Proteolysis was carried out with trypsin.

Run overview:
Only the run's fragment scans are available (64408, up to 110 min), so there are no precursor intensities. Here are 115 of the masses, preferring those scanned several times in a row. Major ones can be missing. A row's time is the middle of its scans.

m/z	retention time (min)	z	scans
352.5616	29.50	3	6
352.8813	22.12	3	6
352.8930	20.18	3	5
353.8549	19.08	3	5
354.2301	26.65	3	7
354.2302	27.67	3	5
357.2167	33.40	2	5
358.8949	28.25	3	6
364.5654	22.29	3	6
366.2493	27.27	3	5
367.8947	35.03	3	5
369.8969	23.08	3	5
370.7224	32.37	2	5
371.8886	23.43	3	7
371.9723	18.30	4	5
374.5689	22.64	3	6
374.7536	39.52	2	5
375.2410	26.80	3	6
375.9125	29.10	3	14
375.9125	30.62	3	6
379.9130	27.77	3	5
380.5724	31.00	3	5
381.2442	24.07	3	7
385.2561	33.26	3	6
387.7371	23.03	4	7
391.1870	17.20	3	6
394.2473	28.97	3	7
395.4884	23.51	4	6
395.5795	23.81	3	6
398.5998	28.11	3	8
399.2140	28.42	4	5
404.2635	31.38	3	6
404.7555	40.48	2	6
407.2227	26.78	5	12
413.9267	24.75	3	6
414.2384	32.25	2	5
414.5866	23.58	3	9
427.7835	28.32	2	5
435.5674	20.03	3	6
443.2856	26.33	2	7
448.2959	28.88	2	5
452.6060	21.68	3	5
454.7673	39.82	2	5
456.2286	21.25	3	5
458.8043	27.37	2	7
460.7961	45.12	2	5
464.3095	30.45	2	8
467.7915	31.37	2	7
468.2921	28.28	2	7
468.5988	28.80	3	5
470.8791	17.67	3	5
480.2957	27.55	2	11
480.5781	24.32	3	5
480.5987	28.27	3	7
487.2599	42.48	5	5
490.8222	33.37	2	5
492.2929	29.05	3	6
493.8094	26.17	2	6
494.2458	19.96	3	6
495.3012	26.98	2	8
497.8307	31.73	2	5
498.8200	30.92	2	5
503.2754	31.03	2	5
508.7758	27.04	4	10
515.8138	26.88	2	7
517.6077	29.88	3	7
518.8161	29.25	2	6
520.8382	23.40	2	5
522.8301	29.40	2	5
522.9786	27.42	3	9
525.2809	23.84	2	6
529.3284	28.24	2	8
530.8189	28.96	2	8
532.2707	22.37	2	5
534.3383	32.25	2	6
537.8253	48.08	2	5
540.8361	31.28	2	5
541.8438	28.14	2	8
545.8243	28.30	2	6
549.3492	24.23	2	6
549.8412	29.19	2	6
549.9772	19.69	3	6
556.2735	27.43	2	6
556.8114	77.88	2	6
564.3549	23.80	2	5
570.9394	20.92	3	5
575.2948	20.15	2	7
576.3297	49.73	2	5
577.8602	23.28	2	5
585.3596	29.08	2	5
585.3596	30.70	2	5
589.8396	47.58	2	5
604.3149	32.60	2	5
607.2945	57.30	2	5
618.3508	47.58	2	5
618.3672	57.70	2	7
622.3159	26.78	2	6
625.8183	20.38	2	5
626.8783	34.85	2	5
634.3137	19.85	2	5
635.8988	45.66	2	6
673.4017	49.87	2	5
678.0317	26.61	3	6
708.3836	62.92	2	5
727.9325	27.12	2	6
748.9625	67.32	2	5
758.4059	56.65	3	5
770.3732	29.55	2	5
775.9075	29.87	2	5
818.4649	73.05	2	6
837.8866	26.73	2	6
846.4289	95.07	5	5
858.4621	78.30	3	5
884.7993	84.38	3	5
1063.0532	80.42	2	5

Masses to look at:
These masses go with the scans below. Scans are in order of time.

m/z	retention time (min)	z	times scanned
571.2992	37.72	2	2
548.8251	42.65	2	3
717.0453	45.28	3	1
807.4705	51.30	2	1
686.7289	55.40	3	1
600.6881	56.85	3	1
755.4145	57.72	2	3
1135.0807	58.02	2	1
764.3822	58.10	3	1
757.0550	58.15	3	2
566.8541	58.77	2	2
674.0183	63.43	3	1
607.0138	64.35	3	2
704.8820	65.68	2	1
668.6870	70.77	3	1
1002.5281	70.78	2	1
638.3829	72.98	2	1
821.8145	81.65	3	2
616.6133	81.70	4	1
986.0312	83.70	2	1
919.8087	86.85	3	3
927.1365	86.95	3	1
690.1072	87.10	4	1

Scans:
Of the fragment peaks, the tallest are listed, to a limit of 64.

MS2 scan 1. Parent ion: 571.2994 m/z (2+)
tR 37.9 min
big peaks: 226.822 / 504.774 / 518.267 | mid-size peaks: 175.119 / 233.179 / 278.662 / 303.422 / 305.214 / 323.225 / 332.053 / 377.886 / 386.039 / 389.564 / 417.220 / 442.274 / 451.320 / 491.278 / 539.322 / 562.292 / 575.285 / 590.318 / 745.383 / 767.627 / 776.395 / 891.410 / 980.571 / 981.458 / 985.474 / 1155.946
Fragment assignments: none
Putative peptide: unidentified

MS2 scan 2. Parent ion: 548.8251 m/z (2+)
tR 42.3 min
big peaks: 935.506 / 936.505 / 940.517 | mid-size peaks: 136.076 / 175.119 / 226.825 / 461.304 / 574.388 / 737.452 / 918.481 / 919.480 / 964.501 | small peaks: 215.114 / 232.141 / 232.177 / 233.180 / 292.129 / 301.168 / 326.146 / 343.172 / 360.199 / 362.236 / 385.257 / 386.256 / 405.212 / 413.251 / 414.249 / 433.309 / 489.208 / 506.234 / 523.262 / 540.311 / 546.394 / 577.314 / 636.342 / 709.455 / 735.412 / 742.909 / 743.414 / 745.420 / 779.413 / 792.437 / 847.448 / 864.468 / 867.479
Fragment assignments: 175.119 y1+ | 232.141 y2+ | 360.199 y3+ | 523.262 y4+ | 636.342 y5+ | 735.412 y6+ | 362.236 b1+ | 461.304 b2+ | 574.388 b3+ | 737.452 b4+ | 215.114 y2-NH3+ | 343.172 y3-NH3+ | 506.234 y4-NH3+ | 433.309 a2+ | 546.394 a3+ | 709.455 a4+ | 540.311 prec-NH3++ | 405.212 internal IYQ | 136.076 imm. Y
Putative peptide: (tmtpro)-GVIYQGR (prob. 99%)

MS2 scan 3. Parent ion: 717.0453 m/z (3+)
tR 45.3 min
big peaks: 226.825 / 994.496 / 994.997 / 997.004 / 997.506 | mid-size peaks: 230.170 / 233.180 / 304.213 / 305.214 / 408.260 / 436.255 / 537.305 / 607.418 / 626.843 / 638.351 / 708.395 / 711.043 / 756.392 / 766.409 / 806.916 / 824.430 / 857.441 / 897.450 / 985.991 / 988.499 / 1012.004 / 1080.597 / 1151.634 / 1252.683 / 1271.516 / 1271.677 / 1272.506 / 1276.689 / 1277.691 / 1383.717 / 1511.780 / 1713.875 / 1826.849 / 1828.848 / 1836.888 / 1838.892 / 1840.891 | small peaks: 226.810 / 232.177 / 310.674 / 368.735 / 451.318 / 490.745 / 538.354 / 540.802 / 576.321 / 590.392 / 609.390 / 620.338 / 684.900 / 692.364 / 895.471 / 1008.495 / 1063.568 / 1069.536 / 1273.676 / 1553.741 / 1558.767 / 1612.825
Fragment assignments: 607.418 y2+ | 304.213 y2++ | 368.735 y3++ | 1080.597 y7+ | 540.802 y7++ | 1151.634 y8+ | 576.321 y8++ | 1252.683 y9+ | 626.843 y9++ | 1383.717 y10+ | 692.364 y10++ | 1511.780 y11+ | 756.392 y11++ | 1612.825 y12+ | 806.916 y12++ | 1713.875 y13+ | 857.441 y13++ | 436.255 b1+ | 537.305 b2+ | 638.351 b3+ | 766.409 b4+ | 897.450 b5+ | 1069.536 b7+ | 590.392 y2-NH3+ | 1063.568 y7-NH3+ | 620.338 b3-H2O+ | 408.260 a1+ | 711.043 prec-H2O+++ | 305.214 tag ion
Putative peptide: (tmtpro)-MTTQMTASGAEEK(tmtpro)R (prob. 99%)

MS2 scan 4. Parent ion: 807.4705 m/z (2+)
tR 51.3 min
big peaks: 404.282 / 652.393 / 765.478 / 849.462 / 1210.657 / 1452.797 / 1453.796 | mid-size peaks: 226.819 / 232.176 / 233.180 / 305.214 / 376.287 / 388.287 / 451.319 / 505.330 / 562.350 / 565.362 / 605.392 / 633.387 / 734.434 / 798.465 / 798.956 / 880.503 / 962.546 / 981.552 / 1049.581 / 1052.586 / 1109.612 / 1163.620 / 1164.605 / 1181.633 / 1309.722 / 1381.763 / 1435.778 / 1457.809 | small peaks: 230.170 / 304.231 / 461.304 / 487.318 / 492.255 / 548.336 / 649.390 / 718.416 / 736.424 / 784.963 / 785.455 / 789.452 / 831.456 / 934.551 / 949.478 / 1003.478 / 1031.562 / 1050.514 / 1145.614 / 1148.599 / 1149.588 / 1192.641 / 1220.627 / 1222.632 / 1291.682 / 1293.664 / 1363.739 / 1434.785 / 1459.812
Fragment assignments: 451.319 y1+ | 565.362 y2+ | 652.393 y3+ | 765.478 y4+ | 880.503 y5+ | 981.552 y6+ | 1052.586 y7+ | 1109.612 y8+ | 1210.657 y9+ | 404.282 b1+ | 505.330 b2+ | 562.350 b3+ | 633.387 b4+ | 734.434 b5+ | 849.462 b6+ | 962.546 b7+ | 1049.581 b8+ | 1163.620 b9+ | 548.336 y2-NH3+ | 1192.641 y9-H2O+ | 487.318 b2-H2O+ | 831.456 b6-H2O+ | 1031.562 b8-H2O+ | 1145.614 b9-H2O+ | 376.287 a1+ | 605.392 a4+ | 934.551 a7+ | 798.465 prec-H2O++ | 798.956 prec-NH3++ | 305.214 tag ion
Putative peptide: (tmtpro)-VTGATDLSNK(tmtpro) (prob. 99%)

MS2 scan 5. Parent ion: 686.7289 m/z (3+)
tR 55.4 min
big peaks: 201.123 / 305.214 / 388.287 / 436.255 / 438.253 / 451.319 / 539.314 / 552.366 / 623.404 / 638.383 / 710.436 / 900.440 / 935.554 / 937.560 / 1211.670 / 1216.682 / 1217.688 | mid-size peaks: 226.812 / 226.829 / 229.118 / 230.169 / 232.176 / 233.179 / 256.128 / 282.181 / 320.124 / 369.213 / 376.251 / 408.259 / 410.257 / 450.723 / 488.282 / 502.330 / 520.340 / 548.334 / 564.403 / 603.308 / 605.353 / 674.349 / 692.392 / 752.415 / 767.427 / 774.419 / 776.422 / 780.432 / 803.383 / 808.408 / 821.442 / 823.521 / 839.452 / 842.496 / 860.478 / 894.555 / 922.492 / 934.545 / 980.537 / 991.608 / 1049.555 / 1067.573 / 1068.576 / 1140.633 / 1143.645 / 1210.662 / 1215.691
Fragment assignments: 451.319 y1+ | 552.366 y2+ | 623.404 y3+ | 710.436 y4+ | 823.521 y5+ | 894.555 y6+ | 991.608 y7+ | 229.118 b2+ | 980.537 b6+ | 1067.573 b7+ | 1049.555 b7-H2O+ | 201.123 a2+ | 256.128 internal SPA | 282.181 internal PAI | 320.124 internal FGD | 369.213 internal SPAI | 605.353 internal GDK(tmtpro) | 692.392 internal GDK(tmtpro)S | 305.214 tag ion | 1068.576 b7+ M+1
Putative peptide: EVFGDK(tmtpro)SPAISATK(tmtpro) (prob. 99%)

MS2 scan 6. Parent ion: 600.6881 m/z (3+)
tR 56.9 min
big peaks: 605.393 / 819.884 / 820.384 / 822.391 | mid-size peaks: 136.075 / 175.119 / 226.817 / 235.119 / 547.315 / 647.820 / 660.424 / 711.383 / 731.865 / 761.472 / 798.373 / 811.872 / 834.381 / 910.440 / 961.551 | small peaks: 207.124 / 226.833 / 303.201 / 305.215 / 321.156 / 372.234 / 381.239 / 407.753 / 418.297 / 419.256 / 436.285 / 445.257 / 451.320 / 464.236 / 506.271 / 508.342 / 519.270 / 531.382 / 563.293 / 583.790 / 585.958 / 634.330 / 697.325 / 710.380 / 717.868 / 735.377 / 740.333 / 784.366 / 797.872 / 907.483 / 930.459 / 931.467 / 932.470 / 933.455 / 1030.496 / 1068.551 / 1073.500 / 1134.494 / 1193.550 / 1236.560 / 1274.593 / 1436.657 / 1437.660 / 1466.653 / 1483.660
Fragment assignments: 451.320 y1+ | 508.342 y2+ | 605.393 y3+ | 303.201 y3++ | 418.297 b1+ | 531.382 b2+ | 660.424 b3+ | 761.472 b4+ | 961.551 b6+ | 305.215 tag ion
Putative peptide: (tmtpro)-LLETAEPHPGK(tmtpro) (prob. 99%)

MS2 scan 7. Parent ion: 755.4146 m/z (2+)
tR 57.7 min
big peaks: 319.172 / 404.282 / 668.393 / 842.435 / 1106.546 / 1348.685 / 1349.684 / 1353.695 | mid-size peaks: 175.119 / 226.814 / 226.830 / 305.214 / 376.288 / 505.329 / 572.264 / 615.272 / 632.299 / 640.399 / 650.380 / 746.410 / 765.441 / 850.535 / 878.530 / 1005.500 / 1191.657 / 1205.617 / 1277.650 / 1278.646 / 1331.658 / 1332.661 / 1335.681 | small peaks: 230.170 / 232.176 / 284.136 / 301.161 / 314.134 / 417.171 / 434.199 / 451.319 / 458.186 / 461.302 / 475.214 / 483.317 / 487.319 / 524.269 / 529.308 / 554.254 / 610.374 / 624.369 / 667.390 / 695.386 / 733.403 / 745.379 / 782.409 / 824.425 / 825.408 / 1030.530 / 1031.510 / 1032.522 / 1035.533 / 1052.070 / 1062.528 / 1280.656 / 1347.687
Fragment assignments: 175.119 y1+ | 319.172 y3+ | 434.199 y4+ | 632.299 y6+ | 745.379 y7+ | 842.435 y8+ | 1005.500 y9+ | 1106.546 y10+ | 404.282 b1+ | 505.329 b2+ | 668.393 b3+ | 765.441 b4+ | 878.530 b5+ | 1191.657 b8+ | 301.161 y3-H2O+ | 417.171 y4-NH3+ | 615.272 y6-NH3+ | 824.425 y8-H2O+ | 825.408 y8-NH3+ | 487.319 b2-H2O+ | 650.380 b3-H2O+ | 376.288 a1+ | 640.399 a3+ | 850.535 a5+ | 746.410 prec-H2O++ | 314.134 internal PTD | 458.186 internal PTDGS | 524.269 internal PLPTD | 305.214 tag ion
Putative peptide: (tmtpro)-VTYPLPTDGSR (prob. 99%)

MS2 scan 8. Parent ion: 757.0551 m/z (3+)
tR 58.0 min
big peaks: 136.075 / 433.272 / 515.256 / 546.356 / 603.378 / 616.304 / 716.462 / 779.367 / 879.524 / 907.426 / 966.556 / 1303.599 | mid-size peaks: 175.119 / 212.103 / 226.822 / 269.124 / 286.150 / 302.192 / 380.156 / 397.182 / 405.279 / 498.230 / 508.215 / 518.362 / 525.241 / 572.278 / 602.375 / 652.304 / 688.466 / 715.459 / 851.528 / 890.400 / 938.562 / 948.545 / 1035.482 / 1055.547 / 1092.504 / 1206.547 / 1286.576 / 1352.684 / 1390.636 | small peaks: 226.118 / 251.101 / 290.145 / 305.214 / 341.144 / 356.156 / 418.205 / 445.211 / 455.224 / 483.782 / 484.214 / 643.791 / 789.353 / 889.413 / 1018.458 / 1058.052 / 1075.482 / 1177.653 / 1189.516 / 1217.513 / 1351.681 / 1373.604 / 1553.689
Fragment assignments: 175.119 y1+ | 290.145 y2+ | 418.205 y3+ | 515.256 y4+ | 616.304 y5+ | 779.367 y6+ | 907.426 y7+ | 1035.482 y8+ | 1092.504 y9+ | 1206.547 y10+ | 1303.599 y11+ | 652.304 y11++ | 1390.636 y12+ | 1553.689 y13+ | 433.272 b1+ | 546.356 b2+ | 603.378 b3+ | 716.462 b4+ | 879.524 b5+ | 966.556 b6+ | 1177.653 b8+ | 498.230 y4-NH3+ | 889.413 y7-H2O+ | 890.400 y7-NH3+ | 445.211 y7-H2O++ | 1018.458 y8-NH3+ | 1075.482 y9-NH3+ | 1189.516 y10-NH3+ | 1286.576 y11-NH3+ | 643.791 y11-NH3++ | 1373.604 y12-NH3+ | 948.545 b6-H2O+ | 405.279 a1+ | 518.362 a2+ | 688.466 a4+ | 851.528 a5+ | 938.562 a6+ | 212.103 internal PN | 226.118 internal PQ | 251.101 internal YS | 269.124 internal PNG | 341.144 internal PQD | 356.156 internal SPNG | 397.182 internal PNGQ | 525.241 internal PNGQQ | 136.075 imm. Y | 305.214 tag ion
Putative peptide: (tmtpro)-QIGIYSPNGQQYTPQDR (prob. 99%)

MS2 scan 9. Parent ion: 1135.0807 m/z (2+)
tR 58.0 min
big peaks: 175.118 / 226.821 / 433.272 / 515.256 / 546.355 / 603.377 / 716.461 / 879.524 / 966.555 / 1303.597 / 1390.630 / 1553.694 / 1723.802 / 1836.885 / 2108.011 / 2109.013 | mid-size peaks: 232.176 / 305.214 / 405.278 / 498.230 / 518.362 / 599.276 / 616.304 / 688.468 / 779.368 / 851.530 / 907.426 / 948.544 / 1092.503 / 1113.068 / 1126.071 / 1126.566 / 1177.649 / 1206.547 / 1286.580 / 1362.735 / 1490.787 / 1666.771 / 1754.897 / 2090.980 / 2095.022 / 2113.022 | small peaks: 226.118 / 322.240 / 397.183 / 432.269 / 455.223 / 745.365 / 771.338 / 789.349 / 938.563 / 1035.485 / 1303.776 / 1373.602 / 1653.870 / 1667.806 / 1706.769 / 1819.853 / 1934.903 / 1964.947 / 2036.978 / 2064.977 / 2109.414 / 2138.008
The same neutral mass as scan 8, at another charge and at about the same time. Shared peaks include that scan's y6+, y7+, y8+, y9+, y10+, y11+, y12+ and y13+.
Fragment assignments: 175.118 y1+ | 515.256 y4+ | 616.304 y5+ | 779.368 y6+ | 907.426 y7+ | 1035.485 y8+ | 1092.503 y9+ | 1206.547 y10+ | 1303.597 y11+ | 1390.630 y12+ | 1553.694 y13+ | 1666.771 y14+ | 1723.802 y15+ | 1836.885 y16+ | 433.272 b1+ | 546.355 b2+ | 603.377 b3+ | 716.461 b4+ | 879.524 b5+ | 966.555 b6+ | 1177.649 b8+ | 1362.735 b10+ | 1490.787 b11+ | 1754.897 b13+ | 2095.022 b16+ | 498.230 y4-NH3+ | 599.276 y5-NH3+ | 1286.580 y11-NH3+ | 1373.602 y12-NH3+ | 1706.769 y15-NH3+ | 1819.853 y16-NH3+ | 948.544 b6-H2O+ | 405.278 a1+ | 518.362 a2+ | 688.468 a4+ | 851.530 a5+ | 938.563 a6+ | 1126.071 prec-H2O++ | 1126.566 prec-NH3++ | 226.118 internal PQ | 397.183 internal PNGQ | 305.214 tag ion
Putative peptide: (tmtpro)-QIGIYSPNGQQYTPQDR (prob. 99%)

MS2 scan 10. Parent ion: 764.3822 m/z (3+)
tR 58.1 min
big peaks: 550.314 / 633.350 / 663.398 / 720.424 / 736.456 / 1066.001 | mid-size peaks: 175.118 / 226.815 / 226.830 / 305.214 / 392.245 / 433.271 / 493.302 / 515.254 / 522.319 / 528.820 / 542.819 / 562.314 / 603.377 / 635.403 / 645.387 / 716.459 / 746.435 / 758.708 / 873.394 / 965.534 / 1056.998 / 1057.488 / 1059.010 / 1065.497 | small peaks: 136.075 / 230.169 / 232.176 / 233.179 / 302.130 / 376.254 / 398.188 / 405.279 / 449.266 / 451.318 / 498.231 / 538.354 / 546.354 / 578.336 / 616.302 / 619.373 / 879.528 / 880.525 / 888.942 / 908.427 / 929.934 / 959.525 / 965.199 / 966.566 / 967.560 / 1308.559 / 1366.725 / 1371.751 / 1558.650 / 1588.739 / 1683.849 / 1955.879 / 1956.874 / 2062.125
Fragment assignments: none
Putative peptide: no reliable match

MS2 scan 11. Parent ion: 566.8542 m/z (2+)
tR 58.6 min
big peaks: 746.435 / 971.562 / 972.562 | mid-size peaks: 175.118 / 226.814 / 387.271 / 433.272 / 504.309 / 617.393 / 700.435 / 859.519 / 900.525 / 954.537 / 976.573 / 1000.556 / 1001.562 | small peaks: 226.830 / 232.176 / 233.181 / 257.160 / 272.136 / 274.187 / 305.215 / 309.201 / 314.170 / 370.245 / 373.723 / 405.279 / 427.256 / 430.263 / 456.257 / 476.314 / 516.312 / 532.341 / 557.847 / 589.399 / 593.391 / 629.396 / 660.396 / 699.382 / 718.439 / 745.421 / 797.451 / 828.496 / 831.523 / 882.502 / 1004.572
Fragment assignments: 175.118 y1+ | 274.187 y2+ | 387.271 y3+ | 516.312 y4+ | 629.396 y5+ | 700.435 y6+ | 433.272 b1+ | 504.309 b2+ | 617.393 b3+ | 746.435 b4+ | 859.519 b5+ | 257.160 y2-NH3+ | 370.245 y3-NH3+ | 405.279 a1+ | 476.314 a2+ | 589.399 a3+ | 718.439 a4+ | 831.523 a5+ | 557.847 prec-H2O++ | 314.170 internal ALE | 427.256 internal ALEL | 305.215 tag ion
Putative peptide: (tmtpro)-QALELVR (prob. 99%)

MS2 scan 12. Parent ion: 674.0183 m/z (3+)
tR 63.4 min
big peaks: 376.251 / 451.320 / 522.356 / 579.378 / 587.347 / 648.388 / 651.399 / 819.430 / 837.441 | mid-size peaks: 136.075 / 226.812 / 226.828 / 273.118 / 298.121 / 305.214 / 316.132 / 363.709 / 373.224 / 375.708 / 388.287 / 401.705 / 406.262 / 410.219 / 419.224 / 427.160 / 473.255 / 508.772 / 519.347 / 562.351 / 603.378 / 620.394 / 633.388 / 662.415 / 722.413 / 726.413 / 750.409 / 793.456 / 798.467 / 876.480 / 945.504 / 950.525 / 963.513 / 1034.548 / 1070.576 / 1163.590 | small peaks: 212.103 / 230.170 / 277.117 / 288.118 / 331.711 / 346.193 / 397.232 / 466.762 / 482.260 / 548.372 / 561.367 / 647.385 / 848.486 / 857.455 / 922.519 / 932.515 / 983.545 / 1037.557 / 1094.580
Fragment assignments: 451.320 y1+ | 579.378 y2+ | 726.413 y3+ | 363.709 y3++ | 857.455 y4+ | 406.262 b1+ | 519.347 b2+ | 648.388 b3+ | 876.480 b5+ | 963.513 b6+ | 1034.548 b7+ | 1163.590 b8+ | 561.367 y2-H2O+ | 562.351 y2-NH3+ | 662.415 y3-CH4SO+ | 331.711 y3-CH4SO++ | 793.456 y4-CH4SO+ | 945.504 b6-H2O+ | 620.394 a3+ | 848.486 a5+ | 288.118 internal SAE | 298.121 internal PMS-H2O | 316.132 internal PMS | 305.214 tag ion
Putative peptide: (tmtpro)-TLEPMSAEMM(ox)QK(tmtpro) (prob. 98%)
Probable co-eluting peptide: (tmtpro)-APNYSISGQFEAK(tmtpro)/3 at m/z 674.04, with 522.356 y2+ | 587.347 b3+ | 651.399 y3+ | 750.409 b4+ | 798.467 y4+ | 837.441 b5+ | 950.525 b6+ | 983.545 y6+ | 1037.557 b7+ | 1070.576 y7+ | 1094.580 b8+

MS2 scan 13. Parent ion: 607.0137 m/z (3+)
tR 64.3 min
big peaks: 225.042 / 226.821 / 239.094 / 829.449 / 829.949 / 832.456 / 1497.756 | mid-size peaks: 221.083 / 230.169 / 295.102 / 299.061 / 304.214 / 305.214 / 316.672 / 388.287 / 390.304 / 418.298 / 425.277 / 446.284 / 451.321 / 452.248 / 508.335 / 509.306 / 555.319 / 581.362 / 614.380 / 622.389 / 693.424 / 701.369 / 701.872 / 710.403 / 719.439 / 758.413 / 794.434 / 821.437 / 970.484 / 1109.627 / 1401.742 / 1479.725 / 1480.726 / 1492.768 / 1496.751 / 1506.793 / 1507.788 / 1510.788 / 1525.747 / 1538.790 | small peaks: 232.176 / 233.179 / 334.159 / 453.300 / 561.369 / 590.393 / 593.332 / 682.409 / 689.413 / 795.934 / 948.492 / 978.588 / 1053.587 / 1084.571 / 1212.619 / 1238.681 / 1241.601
Fragment assignments: 304.214 y2++ | 425.277 y4++ | 978.588 y5+ | 1109.627 y6+ | 555.319 y6++ | 1238.681 y7+ | 1401.742 y8+ | 701.369 y8++ | 418.298 b1+ | 581.362 b2+ | 710.403 b3+ | 970.484 b5+ | 1212.619 b7+ | 590.393 y2-NH3+ | 719.439 y3-NH3+ | 390.304 a1+ | 682.409 a3+ | 305.214 tag ion | 701.872 y8++ M+1
Putative peptide: (tmtpro)-LYEMEIEK(tmtpro)R (prob. 99%)

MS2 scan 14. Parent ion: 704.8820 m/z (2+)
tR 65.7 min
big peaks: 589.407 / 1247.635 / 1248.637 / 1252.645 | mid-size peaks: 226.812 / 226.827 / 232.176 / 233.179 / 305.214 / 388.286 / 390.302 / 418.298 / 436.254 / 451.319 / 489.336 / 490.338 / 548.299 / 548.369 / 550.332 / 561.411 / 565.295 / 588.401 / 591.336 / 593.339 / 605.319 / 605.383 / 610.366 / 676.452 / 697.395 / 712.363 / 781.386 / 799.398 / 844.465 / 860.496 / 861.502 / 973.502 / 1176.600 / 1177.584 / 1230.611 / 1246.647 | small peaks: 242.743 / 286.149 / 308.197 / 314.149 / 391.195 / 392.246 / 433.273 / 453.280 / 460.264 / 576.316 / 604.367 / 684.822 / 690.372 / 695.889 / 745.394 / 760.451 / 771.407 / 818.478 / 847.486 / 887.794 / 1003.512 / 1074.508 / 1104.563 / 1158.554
Fragment assignments: 610.366 y5+ | 697.395 y6+ | 844.465 y7+ | 973.502 y8+ | 436.254 b1+ | 565.295 b2+ | 712.363 b3+ | 799.398 b4+ | 286.149 y2-NH3+ | 593.339 y5-NH3+ | 781.386 b4-H2O+ | 305.214 tag ion
Putative peptide: (tmtpro)-MEFSPPLQR (prob. 99%)

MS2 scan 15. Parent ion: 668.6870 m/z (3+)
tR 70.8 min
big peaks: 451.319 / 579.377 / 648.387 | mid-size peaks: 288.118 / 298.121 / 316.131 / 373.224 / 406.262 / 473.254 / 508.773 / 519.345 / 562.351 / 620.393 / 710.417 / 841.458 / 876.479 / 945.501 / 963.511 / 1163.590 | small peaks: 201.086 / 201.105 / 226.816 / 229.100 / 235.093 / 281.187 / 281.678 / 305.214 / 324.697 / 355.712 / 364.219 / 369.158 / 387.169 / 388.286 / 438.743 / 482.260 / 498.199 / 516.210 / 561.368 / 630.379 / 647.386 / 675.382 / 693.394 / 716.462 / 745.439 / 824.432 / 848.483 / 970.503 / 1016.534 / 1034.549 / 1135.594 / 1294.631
Against scan 12, this peptide measures about 15.99 Da lighter. The peaks in common include that scan's b2+, b3+, b5+, b6+, b7+, b8+, y1+ and y2+. Moved by the same mass, divided by the ion's charge: that scan's y3+ to 710.417, y3++ to 355.712, y4+ to 841.458.
Fragment assignments: 451.319 y1+ | 579.377 y2+ | 710.417 y3+ | 355.712 y3++ | 841.458 y4+ | 970.503 y5+ | 406.262 b1+ | 519.345 b2+ | 648.387 b3+ | 745.439 b4+ | 876.479 b5+ | 963.511 b6+ | 1034.549 b7+ | 1163.590 b8+ | 1294.631 b9+ | 561.368 y2-H2O+ | 562.351 y2-NH3+ | 281.678 y2-NH3++ | 693.394 y3-NH3+ | 824.432 y4-NH3+ | 630.379 b3-H2O+ | 945.501 b6-H2O+ | 1016.534 b7-H2O+ | 620.393 a3+ | 848.483 a5+ | 1135.594 a8+ | 201.086 internal AE | 201.105 internal PM-CO | 229.100 internal PM | 288.118 internal SAE | 298.121 internal PMS-H2O | 316.131 internal PMS | 387.169 internal PMSA | 516.210 internal PMSAE | 305.214 tag ion
Putative peptide: (tmtpro)-TLEPMSAEMMQK(tmtpro) (prob. 99%)

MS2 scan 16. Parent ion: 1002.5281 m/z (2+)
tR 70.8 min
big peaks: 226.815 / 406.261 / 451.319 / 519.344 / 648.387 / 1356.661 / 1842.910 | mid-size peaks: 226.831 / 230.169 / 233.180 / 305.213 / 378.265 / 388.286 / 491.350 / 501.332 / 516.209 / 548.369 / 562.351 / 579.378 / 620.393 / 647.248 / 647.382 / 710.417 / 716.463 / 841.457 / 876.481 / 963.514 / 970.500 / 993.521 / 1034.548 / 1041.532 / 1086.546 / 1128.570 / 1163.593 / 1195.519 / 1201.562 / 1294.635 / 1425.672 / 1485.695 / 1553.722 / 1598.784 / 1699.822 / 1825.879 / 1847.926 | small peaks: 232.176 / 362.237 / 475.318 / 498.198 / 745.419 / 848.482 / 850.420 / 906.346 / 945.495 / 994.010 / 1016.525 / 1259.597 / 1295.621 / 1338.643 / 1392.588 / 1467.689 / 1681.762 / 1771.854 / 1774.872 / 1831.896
Same neutral mass as scan 15, at another charge and at about the same time. The peaks in common include that scan's b7+, b8+, b9+, y1+, y2+, y3+, y4+ and y5+.
Fragment assignments: 451.319 y1+ | 579.378 y2+ | 710.417 y3+ | 841.457 y4+ | 970.500 y5+ | 1041.532 y6+ | 1128.570 y7+ | 1259.597 y8+ | 1356.661 y9+ | 1485.695 y10+ | 1598.784 y11+ | 406.261 b1+ | 519.344 b2+ | 648.387 b3+ | 876.481 b5+ | 963.514 b6+ | 1034.548 b7+ | 1163.593 b8+ | 1294.635 b9+ | 1425.672 b10+ | 1553.722 b11+ | 562.351 y2-NH3+ | 1338.643 y9-H2O+ | 1467.689 y10-H2O+ | 501.332 b2-H2O+ | 945.495 b6-H2O+ | 378.265 a1+ | 491.350 a2+ | 620.393 a3+ | 848.482 a5+ | 993.521 prec-H2O++ | 994.010 prec-NH3++ | 516.209 internal PMSAE | 647.248 internal PMSAEM | 305.213 tag ion
Putative peptide: (tmtpro)-TLEPMSAEMMQK(tmtpro) (prob. 99%)

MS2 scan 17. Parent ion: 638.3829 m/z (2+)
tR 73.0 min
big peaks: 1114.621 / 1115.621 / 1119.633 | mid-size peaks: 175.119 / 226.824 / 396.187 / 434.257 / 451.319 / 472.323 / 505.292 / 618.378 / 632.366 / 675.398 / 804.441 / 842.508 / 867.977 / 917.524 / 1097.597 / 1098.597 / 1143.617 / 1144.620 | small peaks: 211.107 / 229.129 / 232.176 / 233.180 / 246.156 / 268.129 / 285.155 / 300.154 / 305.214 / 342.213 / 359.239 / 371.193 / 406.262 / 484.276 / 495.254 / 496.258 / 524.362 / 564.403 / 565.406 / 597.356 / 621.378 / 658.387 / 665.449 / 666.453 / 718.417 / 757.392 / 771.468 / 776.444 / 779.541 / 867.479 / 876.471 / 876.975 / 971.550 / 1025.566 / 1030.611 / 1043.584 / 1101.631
Fragment assignments: 175.119 y1+ | 246.156 y2+ | 359.239 y3+ | 472.323 y4+ | 658.387 y6+ | 771.468 y7+ | 842.508 y8+ | 434.257 b1+ | 505.292 b2+ | 618.378 b3+ | 675.398 b4+ | 804.441 b5+ | 917.524 b6+ | 1030.611 b7+ | 229.129 y2-NH3+ | 342.213 y3-NH3+ | 406.262 a1+ | 776.444 a5+ | 300.154 internal LGE | 371.193 internal ALGE | 305.214 tag ion
Putative peptide: (tmtpro)-EALGELLAR (prob. 99%)

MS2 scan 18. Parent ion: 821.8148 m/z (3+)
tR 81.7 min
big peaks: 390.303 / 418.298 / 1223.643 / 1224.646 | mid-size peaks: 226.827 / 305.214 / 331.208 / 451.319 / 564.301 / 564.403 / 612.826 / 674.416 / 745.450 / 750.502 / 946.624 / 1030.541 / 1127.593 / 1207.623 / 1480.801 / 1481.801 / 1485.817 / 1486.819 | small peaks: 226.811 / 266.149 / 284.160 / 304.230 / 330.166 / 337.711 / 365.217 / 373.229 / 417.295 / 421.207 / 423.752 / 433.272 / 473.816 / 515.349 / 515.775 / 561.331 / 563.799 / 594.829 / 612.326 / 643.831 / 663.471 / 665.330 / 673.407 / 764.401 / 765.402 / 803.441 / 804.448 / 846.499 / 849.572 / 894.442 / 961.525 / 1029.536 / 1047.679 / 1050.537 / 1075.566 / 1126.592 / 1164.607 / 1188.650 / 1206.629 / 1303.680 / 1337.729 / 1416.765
Fragment assignments: 451.319 y1+ | 564.403 y2+ | 663.471 y3+ | 750.502 y4+ | 849.572 y5+ | 946.624 y6+ | 473.816 y6++ | 1047.679 y7+ | 433.272 b1+ | 561.331 b2+ | 674.416 b3+ | 745.450 b4+ | 846.499 b5+ | 961.525 b6+ | 1075.566 b7+ | 1188.650 b8+ | 1303.680 b9+ | 1416.765 b10+ | 305.214 tag ion
Putative peptide: (tmtpro)-QQLATDNIDITPVSVIK(tmtpro) (prob. 99%)

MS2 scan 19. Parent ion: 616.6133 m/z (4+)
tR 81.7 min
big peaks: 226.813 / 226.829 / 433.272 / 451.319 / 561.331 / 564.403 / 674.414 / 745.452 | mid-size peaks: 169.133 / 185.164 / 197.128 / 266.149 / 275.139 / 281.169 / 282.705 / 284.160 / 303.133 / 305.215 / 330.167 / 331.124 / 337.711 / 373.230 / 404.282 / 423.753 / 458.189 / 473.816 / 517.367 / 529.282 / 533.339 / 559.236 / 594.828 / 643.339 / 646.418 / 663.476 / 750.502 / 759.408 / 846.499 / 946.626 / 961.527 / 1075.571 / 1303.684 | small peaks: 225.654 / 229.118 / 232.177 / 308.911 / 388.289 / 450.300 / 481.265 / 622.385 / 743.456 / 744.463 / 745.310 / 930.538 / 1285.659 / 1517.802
The same neutral mass as scan 18, in a different charge state and at about the same time. The peaks in common include that scan's b7+, b9+, y1+, y2+, y3+, y4+, y6+ and y6++.
Fragment assignments: 451.319 y1+ | 564.403 y2+ | 282.705 y2++ | 663.476 y3+ | 750.502 y4+ | 946.626 y6+ | 473.816 y6++ | 433.272 b1+ | 561.331 b2+ | 674.414 b3+ | 745.452 b4+ | 846.499 b5+ | 961.527 b6+ | 1075.571 b7+ | 1303.684 b9+ | 1517.802 b11+ | 1285.659 b9-H2O+ | 533.339 a2+ | 646.418 a3+ | 169.133 internal PV-CO | 197.128 internal PV | 229.118 internal ID | 266.149 internal PVS-H2O | 284.160 internal PVS | 330.167 internal DIT | 331.124 internal TDN | 458.189 internal DNID | 305.215 tag ion
Putative peptide: (tmtpro)-QQLATDNIDITPVSVIK(tmtpro) (prob. 99%)

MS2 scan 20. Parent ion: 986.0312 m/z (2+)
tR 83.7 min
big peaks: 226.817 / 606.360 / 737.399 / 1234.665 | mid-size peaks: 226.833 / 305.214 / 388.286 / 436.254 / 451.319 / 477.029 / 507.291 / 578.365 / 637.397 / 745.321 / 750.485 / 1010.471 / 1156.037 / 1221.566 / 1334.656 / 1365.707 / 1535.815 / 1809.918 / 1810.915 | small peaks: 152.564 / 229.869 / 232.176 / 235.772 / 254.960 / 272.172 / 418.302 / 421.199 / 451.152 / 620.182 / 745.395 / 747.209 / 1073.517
Fragment assignments: 451.319 y1+ | 637.397 y2+ | 750.485 y3+ | 1234.665 y7+ | 1365.707 y8+ | 1535.815 y10+ | 436.254 b1+ | 507.291 b2+ | 606.360 b3+ | 737.399 b4+ | 1221.566 b8+ | 1334.656 b9+ | 578.365 a3+ | 305.214 tag ion
Putative peptide: (tmtpro)-MAVMPEEELWK(tmtpro) (prob. 99%)

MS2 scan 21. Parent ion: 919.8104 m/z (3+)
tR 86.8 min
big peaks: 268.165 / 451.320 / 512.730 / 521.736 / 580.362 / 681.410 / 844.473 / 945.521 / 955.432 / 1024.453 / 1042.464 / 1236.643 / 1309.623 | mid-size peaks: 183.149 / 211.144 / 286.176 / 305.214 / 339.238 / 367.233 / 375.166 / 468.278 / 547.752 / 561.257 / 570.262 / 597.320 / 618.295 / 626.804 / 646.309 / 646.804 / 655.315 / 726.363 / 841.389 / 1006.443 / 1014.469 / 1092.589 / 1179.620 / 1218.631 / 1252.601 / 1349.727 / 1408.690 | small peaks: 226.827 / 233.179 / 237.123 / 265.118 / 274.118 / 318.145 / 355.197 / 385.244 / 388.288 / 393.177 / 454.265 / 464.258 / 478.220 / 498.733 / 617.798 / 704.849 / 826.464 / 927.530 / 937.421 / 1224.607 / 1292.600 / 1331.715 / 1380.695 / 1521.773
Fragment assignments: 451.320 y1+ | 580.362 y2+ | 681.410 y3+ | 844.473 y4+ | 945.521 y5+ | 1092.589 y6+ | 1179.620 y7+ | 1236.643 y8+ | 1349.727 y9+ | 468.278 b1+ | 597.320 b2+ | 726.363 b3+ | 841.389 b4+ | 955.432 b5+ | 1042.464 b6+ | 1252.601 b8+ | 1309.623 b9+ | 1408.690 b10+ | 1521.773 b11+ | 826.464 y4-H2O+ | 464.258 y5-H2O++ | 1218.631 y8-H2O+ | 1331.715 y9-H2O+ | 937.421 b5-H2O+ | 1024.453 b6-H2O+ | 1292.600 b9-NH3+ | 1014.469 a6+ | 1224.607 a8+ | 1380.695 a10+ | 183.149 internal PL-CO | 211.144 internal PL | 237.123 internal TY-CO | 265.118 internal TY | 268.165 internal PLG | 355.197 internal SPLG | 367.233 internal PLGV | 393.177 internal GSFT | 305.214 tag ion
Putative peptide: (tmtpro)-YEEDNSPLGVIGSFTYTEK(tmtpro) (prob. 99%)

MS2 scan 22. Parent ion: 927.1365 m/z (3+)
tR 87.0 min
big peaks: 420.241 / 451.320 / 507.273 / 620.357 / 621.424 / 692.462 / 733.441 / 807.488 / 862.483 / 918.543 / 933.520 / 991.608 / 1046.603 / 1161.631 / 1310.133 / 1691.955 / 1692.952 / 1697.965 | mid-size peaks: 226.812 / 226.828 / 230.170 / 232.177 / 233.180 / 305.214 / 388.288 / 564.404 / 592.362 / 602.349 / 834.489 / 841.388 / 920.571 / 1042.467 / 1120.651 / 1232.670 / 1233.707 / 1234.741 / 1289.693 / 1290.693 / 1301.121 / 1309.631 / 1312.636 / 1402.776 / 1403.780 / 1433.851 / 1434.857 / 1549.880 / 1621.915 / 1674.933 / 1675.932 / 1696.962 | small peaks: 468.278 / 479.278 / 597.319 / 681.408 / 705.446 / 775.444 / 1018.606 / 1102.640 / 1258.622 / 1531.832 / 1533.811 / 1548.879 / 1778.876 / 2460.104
Fragment assignments: 451.320 y1+ | 602.349 y2+ | 1258.622 y8+ | 468.278 b1+ | 597.319 b2+ | 841.388 b4+ | 1042.467 b6+ | 1309.631 b9+ | 305.214 tag ion
Putative peptide: (tmtpro)-YEEDNSPLGVIGSFTYTEK(tmtpro) and a sodium ion in place of a proton (+21.982 Da), position not fixed by the fragments (prob. 40%)

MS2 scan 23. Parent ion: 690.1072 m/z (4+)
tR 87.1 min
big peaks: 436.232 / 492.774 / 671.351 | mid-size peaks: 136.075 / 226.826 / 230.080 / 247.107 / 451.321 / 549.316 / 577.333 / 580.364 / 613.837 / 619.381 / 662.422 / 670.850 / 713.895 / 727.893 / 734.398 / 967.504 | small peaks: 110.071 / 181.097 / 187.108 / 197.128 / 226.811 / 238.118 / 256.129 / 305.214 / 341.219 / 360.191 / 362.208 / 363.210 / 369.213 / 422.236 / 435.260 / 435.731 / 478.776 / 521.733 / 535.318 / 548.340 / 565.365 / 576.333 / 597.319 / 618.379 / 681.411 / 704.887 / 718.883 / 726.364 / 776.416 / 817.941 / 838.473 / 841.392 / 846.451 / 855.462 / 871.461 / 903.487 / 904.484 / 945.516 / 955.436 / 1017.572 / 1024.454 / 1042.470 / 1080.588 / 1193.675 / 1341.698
The same neutral mass as scan 21, in a different charge state and at about the same time. Shared peaks include scan 21's b3+, b4+, b5+, b6+, y1+, y2+, y3+ and y5+.
Fragment assignments: 451.321 y1+ | 580.364 y2+ | 681.411 y3+ | 945.516 y5+ | 597.319 b2+ | 726.364 b3+ | 841.392 b4+ | 955.436 b5+ | 1042.470 b6+ | 1024.454 b6-H2O+ | 136.075 imm. Y | 305.214 tag ion
Putative peptide: (tmtpro)-YEEDNSPLGVIGSFTYTEK(tmtpro) (prob. 90%)

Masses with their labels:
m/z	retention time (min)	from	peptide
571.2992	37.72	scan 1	unknown
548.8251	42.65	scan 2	(tmtpro)-GVIYQGR
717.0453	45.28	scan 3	(tmtpro)-MTTQMTASGAEEK(tmtpro)R
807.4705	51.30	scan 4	(tmtpro)-VTGATDLSNK(tmtpro)
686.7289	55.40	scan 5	EVFGDK(tmtpro)SPAISATK(tmtpro)
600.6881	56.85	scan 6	(tmtpro)-LLETAEPHPGK(tmtpro)
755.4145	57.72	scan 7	(tmtpro)-VTYPLPTDGSR
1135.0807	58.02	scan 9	(tmtpro)-QIGIYSPNGQQYTPQDR
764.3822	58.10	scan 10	unknown
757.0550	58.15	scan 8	(tmtpro)-QIGIYSPNGQQYTPQDR
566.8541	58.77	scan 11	(tmtpro)-QALELVR
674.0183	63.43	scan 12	(tmtpro)-TLEPMSAEMM(ox)QK(tmtpro)
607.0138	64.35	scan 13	(tmtpro)-LYEMEIEK(tmtpro)R
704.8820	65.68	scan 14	(tmtpro)-MEFSPPLQR
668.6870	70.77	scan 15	(tmtpro)-TLEPMSAEMMQK(tmtpro)
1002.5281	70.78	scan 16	(tmtpro)-TLEPMSAEMMQK(tmtpro)
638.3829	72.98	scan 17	(tmtpro)-EALGELLAR
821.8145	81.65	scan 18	(tmtpro)-QQLATDNIDITPVSVIK(tmtpro)
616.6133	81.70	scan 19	(tmtpro)-QQLATDNIDITPVSVIK(tmtpro)
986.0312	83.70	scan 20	(tmtpro)-MAVMPEEELWK(tmtpro)
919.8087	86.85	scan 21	(tmtpro)-YEEDNSPLGVIGSFTYTEK(tmtpro)
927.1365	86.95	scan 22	(tmtpro)-YEEDNSPLGVIGSFTYTEK(tmtpro) plus a sodium ion in place of a proton (+21.982 Da), site not determined (only a guess)
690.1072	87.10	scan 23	(tmtpro)-YEEDNSPLGVIGSFTYTEK(tmtpro)